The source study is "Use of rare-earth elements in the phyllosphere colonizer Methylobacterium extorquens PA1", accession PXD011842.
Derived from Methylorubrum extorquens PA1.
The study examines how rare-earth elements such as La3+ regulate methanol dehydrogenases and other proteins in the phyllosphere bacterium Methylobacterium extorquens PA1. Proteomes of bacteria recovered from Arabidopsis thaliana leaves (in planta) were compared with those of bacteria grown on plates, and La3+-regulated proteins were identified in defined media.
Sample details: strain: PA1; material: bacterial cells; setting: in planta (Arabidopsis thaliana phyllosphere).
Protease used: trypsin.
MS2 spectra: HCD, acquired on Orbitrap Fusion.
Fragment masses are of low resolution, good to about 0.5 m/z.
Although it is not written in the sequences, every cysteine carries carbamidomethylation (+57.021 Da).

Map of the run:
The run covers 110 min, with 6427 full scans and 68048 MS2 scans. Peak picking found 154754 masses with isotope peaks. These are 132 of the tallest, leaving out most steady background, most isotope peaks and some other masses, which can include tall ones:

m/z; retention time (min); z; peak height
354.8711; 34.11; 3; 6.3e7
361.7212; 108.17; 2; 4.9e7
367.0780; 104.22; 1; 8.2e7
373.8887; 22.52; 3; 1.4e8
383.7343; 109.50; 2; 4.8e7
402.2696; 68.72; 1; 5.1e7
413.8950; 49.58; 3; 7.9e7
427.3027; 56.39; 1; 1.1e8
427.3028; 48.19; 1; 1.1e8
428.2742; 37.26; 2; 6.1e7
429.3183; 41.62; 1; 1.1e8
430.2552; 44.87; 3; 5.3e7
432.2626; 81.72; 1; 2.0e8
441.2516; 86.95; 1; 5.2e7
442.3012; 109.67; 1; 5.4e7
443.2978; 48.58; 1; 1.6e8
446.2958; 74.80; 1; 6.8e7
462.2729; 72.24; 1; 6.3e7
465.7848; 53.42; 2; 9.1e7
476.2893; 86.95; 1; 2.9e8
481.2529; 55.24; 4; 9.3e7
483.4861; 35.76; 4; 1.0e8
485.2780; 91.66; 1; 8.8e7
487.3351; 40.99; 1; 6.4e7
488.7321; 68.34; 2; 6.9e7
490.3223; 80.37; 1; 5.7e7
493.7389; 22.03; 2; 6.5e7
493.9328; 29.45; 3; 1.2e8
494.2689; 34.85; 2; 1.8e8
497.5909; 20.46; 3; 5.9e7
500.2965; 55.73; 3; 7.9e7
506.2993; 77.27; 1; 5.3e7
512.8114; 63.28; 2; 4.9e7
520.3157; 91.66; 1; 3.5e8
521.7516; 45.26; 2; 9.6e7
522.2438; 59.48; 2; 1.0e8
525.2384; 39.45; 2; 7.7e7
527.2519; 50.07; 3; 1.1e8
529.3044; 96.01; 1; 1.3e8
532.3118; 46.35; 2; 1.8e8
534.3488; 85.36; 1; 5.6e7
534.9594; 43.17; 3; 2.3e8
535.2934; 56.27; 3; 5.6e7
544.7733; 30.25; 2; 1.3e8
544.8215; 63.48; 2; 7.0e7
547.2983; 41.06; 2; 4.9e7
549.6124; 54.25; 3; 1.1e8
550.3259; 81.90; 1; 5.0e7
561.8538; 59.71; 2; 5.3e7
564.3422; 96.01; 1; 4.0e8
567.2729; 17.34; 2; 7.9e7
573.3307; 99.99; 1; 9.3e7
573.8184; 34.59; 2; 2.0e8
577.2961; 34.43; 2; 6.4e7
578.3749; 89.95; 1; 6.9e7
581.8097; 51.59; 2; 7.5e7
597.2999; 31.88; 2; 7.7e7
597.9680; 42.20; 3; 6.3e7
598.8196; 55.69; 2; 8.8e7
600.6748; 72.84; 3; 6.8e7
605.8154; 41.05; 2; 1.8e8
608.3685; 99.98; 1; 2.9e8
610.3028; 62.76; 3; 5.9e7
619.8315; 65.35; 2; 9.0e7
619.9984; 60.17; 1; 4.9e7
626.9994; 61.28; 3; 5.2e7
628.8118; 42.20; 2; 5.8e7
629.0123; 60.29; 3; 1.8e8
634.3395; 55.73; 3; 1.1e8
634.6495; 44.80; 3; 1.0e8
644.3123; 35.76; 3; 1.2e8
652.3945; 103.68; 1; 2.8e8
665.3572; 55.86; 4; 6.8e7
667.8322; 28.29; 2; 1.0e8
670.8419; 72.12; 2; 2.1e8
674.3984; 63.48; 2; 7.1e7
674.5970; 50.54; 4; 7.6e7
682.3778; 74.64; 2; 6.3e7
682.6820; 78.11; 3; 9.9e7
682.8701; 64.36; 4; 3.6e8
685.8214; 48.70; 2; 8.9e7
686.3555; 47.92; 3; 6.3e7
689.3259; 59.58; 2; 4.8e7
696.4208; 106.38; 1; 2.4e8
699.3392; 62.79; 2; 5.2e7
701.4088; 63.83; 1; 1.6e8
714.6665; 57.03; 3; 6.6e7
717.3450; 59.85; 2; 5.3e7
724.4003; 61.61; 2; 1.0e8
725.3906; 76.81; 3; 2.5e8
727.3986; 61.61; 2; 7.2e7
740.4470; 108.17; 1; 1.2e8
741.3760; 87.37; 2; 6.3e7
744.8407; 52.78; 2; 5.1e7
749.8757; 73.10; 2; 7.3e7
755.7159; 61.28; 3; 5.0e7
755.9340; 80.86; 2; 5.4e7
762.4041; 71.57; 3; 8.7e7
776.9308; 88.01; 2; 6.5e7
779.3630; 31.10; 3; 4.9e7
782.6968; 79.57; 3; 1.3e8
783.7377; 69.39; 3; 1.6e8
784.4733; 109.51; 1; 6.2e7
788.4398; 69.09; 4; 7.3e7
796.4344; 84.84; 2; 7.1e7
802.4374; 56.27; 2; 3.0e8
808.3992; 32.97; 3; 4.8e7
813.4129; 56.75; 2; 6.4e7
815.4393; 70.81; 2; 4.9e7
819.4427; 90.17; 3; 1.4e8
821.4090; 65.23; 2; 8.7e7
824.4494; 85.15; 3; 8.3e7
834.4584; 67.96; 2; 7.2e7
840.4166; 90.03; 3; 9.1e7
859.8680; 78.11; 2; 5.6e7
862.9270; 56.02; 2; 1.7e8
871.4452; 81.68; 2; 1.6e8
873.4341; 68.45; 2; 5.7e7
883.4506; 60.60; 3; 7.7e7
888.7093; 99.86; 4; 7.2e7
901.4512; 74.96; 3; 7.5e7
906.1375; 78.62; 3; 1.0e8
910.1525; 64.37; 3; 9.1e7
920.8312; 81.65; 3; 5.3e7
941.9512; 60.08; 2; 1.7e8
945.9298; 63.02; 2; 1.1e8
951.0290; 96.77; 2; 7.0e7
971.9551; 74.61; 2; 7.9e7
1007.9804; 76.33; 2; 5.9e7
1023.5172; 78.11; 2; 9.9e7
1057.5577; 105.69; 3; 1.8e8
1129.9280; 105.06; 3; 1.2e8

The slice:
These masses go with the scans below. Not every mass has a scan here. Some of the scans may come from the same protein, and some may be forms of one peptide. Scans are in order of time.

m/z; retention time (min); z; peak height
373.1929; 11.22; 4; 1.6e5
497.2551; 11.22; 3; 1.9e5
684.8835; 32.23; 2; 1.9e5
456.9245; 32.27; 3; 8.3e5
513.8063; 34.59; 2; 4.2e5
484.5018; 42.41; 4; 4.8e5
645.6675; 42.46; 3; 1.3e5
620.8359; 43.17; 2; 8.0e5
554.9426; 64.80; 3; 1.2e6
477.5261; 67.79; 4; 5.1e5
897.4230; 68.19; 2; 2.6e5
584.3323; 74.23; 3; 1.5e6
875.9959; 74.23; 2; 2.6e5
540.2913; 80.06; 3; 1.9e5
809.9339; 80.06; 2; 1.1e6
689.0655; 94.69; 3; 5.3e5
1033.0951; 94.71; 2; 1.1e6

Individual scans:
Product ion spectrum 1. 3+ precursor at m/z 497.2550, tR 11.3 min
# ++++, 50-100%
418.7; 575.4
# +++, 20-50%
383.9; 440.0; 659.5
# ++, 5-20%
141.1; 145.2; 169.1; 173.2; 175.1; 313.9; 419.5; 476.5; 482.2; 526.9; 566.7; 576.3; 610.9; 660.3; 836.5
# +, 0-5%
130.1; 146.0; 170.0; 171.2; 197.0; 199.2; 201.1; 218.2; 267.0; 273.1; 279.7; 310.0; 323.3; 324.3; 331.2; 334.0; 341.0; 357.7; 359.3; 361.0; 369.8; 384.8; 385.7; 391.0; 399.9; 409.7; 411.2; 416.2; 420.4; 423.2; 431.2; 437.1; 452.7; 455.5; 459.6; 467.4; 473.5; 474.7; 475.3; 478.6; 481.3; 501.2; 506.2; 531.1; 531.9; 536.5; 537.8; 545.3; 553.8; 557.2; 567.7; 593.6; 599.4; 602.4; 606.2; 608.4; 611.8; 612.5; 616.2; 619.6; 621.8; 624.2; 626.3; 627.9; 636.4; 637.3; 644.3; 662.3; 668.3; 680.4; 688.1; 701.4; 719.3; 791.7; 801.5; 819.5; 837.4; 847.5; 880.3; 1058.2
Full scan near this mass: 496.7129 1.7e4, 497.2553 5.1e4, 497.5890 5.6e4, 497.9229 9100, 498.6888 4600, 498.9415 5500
Ions assigned:
- 175.1: y1+ +R
- 331.2: y2+ +R
- 836.5: y7+
- 418.7: y7++
- 476.5: y8++ +D
- 526.9: y9++ +T
- 575.4: y10++ +P
- 383.9: y10+++
- 610.9: y11++ +A
- 659.5: y12++ +P
- 440.0: y12+++
- 173.2: b2+ +TA
- 819.5: y7-NH3+
- 145.2: a2+
- 566.7: y10-H2O++ or y10-NH3++
- 837.4: y7+ 13C
What it could be:
#1 TAPAPTDPAHAERR: 99%

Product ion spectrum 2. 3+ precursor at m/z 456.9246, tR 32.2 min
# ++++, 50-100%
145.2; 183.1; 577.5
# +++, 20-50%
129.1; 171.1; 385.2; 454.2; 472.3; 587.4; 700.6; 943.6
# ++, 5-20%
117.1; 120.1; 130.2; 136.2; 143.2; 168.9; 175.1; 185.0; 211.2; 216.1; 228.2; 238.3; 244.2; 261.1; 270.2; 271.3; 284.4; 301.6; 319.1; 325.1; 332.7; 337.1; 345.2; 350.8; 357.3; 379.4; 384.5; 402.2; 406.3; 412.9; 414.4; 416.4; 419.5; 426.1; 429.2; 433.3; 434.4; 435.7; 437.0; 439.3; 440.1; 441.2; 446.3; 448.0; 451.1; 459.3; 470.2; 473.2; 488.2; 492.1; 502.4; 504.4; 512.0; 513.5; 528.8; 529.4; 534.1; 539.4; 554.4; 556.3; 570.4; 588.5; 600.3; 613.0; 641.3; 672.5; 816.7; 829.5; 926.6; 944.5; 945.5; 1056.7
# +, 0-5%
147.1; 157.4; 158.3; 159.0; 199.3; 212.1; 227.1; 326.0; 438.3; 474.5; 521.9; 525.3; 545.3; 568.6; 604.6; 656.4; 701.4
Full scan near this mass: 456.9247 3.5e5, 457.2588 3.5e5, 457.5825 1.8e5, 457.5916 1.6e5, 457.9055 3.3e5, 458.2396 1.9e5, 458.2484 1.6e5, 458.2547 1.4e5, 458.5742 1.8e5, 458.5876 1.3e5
Ions assigned:
- 147.1: y1+ +K
- 587.4: y5+
- 700.6: y6+ +I
- 350.8: y6++
- 829.5: y7+ +E
- 943.6: y8+ +N
- 472.3: y8++
- 1056.7: y9+ +I
- 528.8: y9++
- 577.5: y10++ +P
- 613.0: y11++ +A
- 145.2: b2+ +SG
- 216.1: b3+ +A
- 534.1: b11++
- 129.1: y1-H2O+
- 570.4: y5-NH3+
- 117.1: a2+
- 588.5: y5+ 13C
- 701.4: y6+ 13C
- 944.5: y8+ 13C
What it could be:
#1 SGAPINEINAVRK: 99%

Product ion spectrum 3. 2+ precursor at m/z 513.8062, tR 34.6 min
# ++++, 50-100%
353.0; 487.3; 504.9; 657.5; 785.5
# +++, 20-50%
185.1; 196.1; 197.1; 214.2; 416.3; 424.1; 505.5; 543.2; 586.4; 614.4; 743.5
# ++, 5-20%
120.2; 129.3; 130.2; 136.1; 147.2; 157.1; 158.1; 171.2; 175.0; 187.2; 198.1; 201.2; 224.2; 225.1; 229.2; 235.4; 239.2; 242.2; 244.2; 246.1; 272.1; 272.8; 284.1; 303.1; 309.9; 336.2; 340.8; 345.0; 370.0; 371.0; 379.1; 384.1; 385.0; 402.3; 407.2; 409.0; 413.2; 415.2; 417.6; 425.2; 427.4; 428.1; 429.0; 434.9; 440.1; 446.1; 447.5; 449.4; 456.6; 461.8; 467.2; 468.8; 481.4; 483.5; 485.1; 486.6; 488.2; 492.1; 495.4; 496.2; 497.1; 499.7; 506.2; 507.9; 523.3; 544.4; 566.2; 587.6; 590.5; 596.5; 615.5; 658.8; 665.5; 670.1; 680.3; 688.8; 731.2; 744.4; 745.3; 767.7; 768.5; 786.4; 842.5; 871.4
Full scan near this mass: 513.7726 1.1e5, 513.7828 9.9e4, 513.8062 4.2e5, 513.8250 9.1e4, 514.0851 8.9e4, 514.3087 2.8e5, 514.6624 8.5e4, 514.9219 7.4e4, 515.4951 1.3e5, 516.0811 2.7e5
Ions assigned:
- 175.0: y1+ +R
- 246.1: y2+ +A
- 416.3: y4+ +AV
- 487.3: y5+ +A
- 586.4: y6+ +V
- 657.5: y7+ +A
- 785.5: y8+ +Q
- 242.2: b2+ +QL
- 370.0: b3+ +Q
- 157.1: y1-H2O+
- 229.2: y2-NH3+
- 768.5: y8-NH3+
- 224.2: b2-H2O+
- 424.1: b4-NH3+
- 523.3: b5-NH3+
- 214.2: a2+
- 413.2: a4+
- 504.9: prec-H2O++
- 425.2: b4-NH3+ 13C
- 488.2: y5+ 13C
- 786.4: y8+ 13C
What it could be:
#1 QLQAVAAVAR: 99%

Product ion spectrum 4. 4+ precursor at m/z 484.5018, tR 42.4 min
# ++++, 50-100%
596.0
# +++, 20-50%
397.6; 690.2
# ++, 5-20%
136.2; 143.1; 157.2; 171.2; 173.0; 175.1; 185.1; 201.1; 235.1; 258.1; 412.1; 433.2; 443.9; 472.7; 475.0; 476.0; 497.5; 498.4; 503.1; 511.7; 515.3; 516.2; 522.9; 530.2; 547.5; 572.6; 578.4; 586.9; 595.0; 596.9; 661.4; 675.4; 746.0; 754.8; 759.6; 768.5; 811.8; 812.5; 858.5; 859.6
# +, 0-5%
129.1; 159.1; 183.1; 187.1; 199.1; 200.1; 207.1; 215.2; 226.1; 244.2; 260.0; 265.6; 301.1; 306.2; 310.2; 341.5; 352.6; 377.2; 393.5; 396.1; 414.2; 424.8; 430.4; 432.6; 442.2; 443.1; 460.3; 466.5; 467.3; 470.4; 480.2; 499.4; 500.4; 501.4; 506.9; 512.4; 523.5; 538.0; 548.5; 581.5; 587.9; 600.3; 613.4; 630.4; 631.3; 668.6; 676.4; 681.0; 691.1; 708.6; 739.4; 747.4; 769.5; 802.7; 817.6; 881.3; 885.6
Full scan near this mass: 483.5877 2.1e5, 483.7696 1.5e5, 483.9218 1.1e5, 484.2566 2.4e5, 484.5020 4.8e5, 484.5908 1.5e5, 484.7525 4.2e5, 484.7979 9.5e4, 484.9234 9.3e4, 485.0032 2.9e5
Ions assigned:
- 175.1: y1+ +R
- 515.3: y4+ +ALR
- 630.4: y5+ +D
- 885.6: y8+ +VGV
- 511.7: y9++ +H
- 547.5: y10++ +A
- 596.0: y11++ +P
- 397.6: y11+++
- 661.4: y12++ +M
- 690.2: y13++ +G
- 754.8: y14++ +E
- 811.8: y15++ +N
- 185.1: b2+ +IA
- 768.5: y7-H2O+
- 595.0: b12-H2O++
- 157.2: a2+ or y1-H2O+
What it could be:
#1 IAENEGMPAHVGVDALRR: 99%

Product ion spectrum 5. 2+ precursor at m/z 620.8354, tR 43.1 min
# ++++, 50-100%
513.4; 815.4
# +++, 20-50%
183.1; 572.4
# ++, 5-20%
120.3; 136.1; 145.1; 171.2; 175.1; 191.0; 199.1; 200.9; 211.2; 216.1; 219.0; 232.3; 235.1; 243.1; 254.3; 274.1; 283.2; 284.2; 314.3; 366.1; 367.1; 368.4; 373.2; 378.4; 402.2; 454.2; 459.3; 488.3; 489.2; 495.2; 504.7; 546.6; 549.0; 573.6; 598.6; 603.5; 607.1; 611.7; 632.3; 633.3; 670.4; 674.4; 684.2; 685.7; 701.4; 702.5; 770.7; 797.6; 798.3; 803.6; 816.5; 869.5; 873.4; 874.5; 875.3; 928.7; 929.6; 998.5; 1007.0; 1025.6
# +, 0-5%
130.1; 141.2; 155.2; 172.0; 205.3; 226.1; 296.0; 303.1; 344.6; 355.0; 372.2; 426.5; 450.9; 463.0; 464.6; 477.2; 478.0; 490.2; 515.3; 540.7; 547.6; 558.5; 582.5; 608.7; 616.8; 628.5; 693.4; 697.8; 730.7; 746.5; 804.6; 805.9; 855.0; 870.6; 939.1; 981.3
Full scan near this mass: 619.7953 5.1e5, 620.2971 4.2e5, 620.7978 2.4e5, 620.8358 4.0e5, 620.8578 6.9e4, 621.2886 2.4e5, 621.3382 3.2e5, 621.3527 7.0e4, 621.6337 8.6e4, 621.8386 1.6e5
Compared with scan 2, the neutral mass is about 128.10 Da lighter. The peaks in common include scan 2's b2+ and b3+. Shifted by that mass, divided by the ion's charge: scan 2's y5+ to 459.3 (y4+ here), y6+ to 572.4 (y5+ here), y7+ to 701.4 (y6+ here), y8+ to 815.4 (y7+ here), y10++ to 513.4 (y9++ here).
Ions assigned:
- 175.1: y1+ +R
- 274.1: y2+ +V
- 459.3: y4+ +NA
- 572.4: y5+ +I
- 701.4: y6+ +E
- 815.4: y7+ +N
- 1025.6: y9+ +PI
- 513.4: y9++
- 549.0: y10++ +A
- 145.1: b2+ +SG
- 216.1: b3+ +A
- 611.7: prec-H2O++
- 573.6: y5+ 13C
- 816.5: y7+ 13C
What it could be:
#1 SGAPINEINAVR: 99%

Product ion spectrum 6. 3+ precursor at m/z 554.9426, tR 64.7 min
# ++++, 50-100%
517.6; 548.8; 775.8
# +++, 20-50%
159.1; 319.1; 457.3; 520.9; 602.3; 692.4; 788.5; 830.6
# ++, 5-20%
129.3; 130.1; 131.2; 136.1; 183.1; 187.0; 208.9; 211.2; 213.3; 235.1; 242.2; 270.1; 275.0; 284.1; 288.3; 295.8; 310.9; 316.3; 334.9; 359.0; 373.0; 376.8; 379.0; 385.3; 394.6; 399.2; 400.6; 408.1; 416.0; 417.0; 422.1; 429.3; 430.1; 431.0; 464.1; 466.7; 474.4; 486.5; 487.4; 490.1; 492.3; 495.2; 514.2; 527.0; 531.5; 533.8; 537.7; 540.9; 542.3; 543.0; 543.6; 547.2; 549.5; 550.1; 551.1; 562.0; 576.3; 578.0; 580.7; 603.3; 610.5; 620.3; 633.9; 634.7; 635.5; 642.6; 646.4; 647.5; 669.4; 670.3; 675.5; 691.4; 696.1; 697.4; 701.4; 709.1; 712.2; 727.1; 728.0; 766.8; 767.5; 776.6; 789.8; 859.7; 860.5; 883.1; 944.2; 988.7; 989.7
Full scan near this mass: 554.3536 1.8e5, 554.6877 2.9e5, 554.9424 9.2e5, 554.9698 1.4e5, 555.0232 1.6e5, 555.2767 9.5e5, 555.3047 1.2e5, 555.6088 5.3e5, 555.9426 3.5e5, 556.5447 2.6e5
Ions assigned: no assignments
What it could be: none found

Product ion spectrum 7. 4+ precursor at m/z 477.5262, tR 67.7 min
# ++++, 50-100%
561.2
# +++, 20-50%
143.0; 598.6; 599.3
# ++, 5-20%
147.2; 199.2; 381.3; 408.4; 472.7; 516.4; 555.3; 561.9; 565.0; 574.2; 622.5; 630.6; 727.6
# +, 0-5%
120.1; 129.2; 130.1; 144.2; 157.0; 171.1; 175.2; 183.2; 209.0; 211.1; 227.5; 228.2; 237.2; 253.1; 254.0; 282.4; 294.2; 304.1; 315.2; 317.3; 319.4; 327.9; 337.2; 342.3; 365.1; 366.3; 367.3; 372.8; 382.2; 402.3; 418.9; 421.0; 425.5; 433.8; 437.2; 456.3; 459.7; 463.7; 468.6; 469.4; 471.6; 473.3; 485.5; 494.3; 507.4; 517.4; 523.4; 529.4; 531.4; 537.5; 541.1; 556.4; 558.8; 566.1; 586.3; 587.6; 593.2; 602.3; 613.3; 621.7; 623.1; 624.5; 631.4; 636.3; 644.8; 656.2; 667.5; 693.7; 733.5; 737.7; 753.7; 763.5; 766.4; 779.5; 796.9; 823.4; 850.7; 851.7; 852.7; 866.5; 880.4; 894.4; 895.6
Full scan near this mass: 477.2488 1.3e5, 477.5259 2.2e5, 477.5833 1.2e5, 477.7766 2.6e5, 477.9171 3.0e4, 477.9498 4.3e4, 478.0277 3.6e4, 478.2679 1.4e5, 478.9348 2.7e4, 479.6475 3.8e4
Ions assigned:
- 175.2: y1+ +R
- 602.3: y5+
- 472.7: y9++
- 529.4: y10++ +L
- 565.0: y11++ +A
- 622.5: y12++ +D
- 727.6: y14++ +PI
- 561.2: y16+++ +AR
- 598.6: y17+++ +I
- 199.2: a2+
What it could be:
#1 IIARPIDALEAAAEAARR: 99%

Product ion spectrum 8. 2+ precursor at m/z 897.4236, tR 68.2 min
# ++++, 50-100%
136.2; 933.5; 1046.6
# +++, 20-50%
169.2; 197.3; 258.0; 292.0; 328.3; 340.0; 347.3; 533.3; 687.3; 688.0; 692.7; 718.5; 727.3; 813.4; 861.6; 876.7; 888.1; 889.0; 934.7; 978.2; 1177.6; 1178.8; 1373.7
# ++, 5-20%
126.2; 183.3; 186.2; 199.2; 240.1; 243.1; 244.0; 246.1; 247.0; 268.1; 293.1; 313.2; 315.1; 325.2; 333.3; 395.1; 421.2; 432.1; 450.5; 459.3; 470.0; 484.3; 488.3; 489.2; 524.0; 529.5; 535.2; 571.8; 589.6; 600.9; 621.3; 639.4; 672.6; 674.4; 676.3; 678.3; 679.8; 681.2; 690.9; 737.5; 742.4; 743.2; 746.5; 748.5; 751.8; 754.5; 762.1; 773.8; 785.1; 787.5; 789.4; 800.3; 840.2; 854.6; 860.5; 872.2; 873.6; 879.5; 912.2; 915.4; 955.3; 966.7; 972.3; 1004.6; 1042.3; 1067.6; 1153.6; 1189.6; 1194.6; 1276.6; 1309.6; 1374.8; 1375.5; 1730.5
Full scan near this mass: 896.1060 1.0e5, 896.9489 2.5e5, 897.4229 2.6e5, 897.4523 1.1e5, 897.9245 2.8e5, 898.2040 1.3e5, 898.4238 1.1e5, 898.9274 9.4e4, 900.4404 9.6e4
Ions assigned:
- 246.1: y2+ +AR
- 674.4: y6+
- 789.4: y7+ +D
- 876.7: y8+ +S
- 933.5: y9+ +G
- 1046.6: y10+ +L
- 524.0: y10++
- 1177.6: y11+ +M
- 1276.6: y12+ +V
- 1373.7: y13+ +P
- 421.2: b4+
- 748.5: b7+ +PVM
- 861.6: b8+ +L
- 136.2: imm. Y
- 934.7: y9+ 13C
- 1178.8: y11+ 13C
- 1374.8: y13+ 13C
What it could be:
#1 AGYEPVMLGSDLEGEAR: 99%

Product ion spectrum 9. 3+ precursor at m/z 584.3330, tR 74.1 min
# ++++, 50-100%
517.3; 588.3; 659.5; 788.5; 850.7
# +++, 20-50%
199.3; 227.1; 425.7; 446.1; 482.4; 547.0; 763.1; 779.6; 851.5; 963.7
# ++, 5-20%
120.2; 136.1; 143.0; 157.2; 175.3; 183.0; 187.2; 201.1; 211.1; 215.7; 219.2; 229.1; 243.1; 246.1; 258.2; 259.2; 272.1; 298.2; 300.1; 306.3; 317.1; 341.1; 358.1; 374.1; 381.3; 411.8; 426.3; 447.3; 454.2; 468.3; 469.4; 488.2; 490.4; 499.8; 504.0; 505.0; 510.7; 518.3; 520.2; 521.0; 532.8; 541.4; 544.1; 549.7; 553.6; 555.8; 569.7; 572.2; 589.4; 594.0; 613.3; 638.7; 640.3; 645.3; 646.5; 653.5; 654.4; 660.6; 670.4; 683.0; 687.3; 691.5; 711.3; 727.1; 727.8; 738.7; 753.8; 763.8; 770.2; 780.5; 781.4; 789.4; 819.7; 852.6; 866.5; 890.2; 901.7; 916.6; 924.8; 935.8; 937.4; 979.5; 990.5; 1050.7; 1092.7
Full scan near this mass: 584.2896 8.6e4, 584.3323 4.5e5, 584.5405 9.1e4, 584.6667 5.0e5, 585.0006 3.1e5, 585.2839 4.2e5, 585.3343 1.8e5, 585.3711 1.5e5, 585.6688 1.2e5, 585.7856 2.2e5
Ions assigned:
- 175.3: y1+ +R
- 246.1: y2+ +A
- 317.1: y3+ +A
- 446.1: y4+ +E
- 517.3: y5+ +A
- 588.3: y6+ +A
- 659.5: y7+ +A
- 788.5: y8+ +E
- 901.7: y9+ +L
- 727.8: y14++
- 763.1: y15++ +A
- 819.7: y16++ +I
- 227.1: b2+ +II
- 298.2: b3+ +A
- 779.6: b7+
- 850.7: b8+ +A
- 425.7: b8++
- 963.7: b9+ +L
- 482.4: b9++
- 1092.7: b10+ +E
- 653.5: b13++ +AAA
- 157.2: y1-H2O+
- 199.3: a2+
- 547.0: b10++ or y16+++
- 447.3: y4+ 13C
- 518.3: y5+ 13C
- 589.4: y6+ 13C
- 660.6: y7+ 13C
- 780.5: b7+ 13C
- 789.4: y8+ 13C
- 851.5: b8+ 13C
What it could be:
#1 IIARPIDALEAAAEAAR: 99%

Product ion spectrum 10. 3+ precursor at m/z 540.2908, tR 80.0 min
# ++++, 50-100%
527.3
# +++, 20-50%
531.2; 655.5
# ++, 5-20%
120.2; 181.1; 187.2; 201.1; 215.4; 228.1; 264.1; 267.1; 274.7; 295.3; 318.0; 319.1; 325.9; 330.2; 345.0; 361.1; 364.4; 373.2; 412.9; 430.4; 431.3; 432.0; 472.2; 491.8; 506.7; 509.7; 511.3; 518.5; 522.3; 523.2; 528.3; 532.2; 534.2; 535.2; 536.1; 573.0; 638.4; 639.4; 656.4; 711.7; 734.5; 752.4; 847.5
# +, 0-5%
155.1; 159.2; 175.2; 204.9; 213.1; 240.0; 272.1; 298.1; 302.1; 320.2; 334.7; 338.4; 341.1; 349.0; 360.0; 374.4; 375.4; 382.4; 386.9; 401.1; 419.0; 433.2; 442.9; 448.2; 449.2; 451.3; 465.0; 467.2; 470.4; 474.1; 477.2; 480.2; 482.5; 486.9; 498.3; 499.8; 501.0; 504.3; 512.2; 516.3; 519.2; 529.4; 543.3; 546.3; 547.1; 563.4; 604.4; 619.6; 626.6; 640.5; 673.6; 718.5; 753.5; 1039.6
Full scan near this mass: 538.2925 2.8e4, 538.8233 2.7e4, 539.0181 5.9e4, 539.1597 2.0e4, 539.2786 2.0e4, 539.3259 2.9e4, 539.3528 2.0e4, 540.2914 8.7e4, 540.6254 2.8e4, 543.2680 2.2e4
Ions assigned:
- 175.2: y1+ +R
- 373.2: y3+ +PT
- 430.4: y4+ +G
- 527.3: y5+ +P
- 655.5: y6+ +Q
- 491.8: y9++ +DLV
- 1039.6: y10+ +G
- 295.3: b2+ +FF
- 467.2: b4+ +AT
- 752.4: b7+ +IGD
- 638.4: y6-NH3+
- 511.3: y10-H2O++
- 267.1: a2+
- 120.2: imm. F
- 431.3: y4+ 13C
- 528.3: y5+ 13C
- 639.4: y6-NH3+ 13C
- 656.4: y6+ 13C
- 753.5: b7+ 13C
What it could be:
#1 FFATIGDLVQPGPTR: 99%

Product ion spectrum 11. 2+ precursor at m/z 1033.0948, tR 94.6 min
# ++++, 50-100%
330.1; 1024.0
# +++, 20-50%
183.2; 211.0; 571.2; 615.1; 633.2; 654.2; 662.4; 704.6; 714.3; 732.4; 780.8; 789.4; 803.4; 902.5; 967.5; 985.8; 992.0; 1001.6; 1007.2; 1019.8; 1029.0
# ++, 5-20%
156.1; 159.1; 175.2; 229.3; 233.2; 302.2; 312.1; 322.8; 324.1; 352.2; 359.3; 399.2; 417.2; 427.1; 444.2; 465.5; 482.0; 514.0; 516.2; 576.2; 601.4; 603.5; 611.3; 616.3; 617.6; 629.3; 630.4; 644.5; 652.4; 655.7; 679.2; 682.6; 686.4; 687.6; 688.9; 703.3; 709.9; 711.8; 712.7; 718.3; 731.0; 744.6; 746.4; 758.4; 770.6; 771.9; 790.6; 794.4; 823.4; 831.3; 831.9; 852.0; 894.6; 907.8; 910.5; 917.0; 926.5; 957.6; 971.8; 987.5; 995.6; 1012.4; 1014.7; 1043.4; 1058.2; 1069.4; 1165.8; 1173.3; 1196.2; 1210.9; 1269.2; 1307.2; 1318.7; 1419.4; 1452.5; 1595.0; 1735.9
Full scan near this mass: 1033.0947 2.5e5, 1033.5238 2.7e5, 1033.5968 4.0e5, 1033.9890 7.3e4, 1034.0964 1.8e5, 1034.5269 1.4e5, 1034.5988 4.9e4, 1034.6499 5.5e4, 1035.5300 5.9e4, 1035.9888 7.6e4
Ions assigned:
- 233.2: y2+ +LT
- 330.1: y3+ +P
- 571.2: b5+
- 926.5: b8+ +AQR
- 1165.8: b11+ +PAA
- 662.4: b13++ +SA
- 1735.9: b17+
- 312.1: y3-H2O+
- 995.6: a9+
- 1024.0: prec-H2O++
What it could be:
#1 WLGTLAQRPAASAVLSLPLT: 98%

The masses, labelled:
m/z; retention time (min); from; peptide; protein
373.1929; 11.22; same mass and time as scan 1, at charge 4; TAPAPTDPAHAERR; Putative glycerate kinase (O05116)
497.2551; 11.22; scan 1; TAPAPTDPAHAERR; Putative glycerate kinase (O05116)
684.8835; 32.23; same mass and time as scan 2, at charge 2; SGAPINEINAVRK; Putative glycerate kinase (O05116)
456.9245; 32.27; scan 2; SGAPINEINAVRK; Putative glycerate kinase (O05116)
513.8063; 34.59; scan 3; QLQAVAAVAR; HTH-type transcriptional regulator CbbR (A0A2N9AWX1)
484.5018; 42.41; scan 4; IAENEGMPAHVGVDALRR; Adenylosuccinate synthase (A0A1S1PBH2)
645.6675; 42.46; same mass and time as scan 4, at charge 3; IAENEGMPAHVGVDALRR; Adenylosuccinate synthase (A0A1S1PBH2)
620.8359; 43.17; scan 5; SGAPINEINAVR; Putative glycerate kinase (O05116)
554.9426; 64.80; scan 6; unknown; -
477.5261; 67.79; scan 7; IIARPIDALEAAAEAARR; Putative glycerate kinase (O05116)
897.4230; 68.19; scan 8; AGYEPVMLGSDLEGEAR; Putative glycerate kinase (O05116)
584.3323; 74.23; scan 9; IIARPIDALEAAAEAAR; Putative glycerate kinase (O05116)
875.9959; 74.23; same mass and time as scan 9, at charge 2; IIARPIDALEAAAEAAR; Putative glycerate kinase (O05116)
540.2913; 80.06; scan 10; FFATIGDLVQPGPTR; Putative glycerate kinase (O05116)
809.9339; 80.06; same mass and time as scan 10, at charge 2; FFATIGDLVQPGPTR; Putative glycerate kinase (O05116)
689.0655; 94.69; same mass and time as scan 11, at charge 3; WLGTLAQRPAASAVLSLPLT; Glutathione S-transferase domain (B7KT35)
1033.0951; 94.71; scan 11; WLGTLAQRPAASAVLSLPLT; Glutathione S-transferase domain (B7KT35)

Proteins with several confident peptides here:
- Scans 1, 2, 5, 7, 8, 9 and 10: 7 peptides of Putative glycerate kinase (O05116, Methylorubrum extorquens). These scans cover residues 2-15, 163-175, 267-301 and 411-425 of its 437 residues.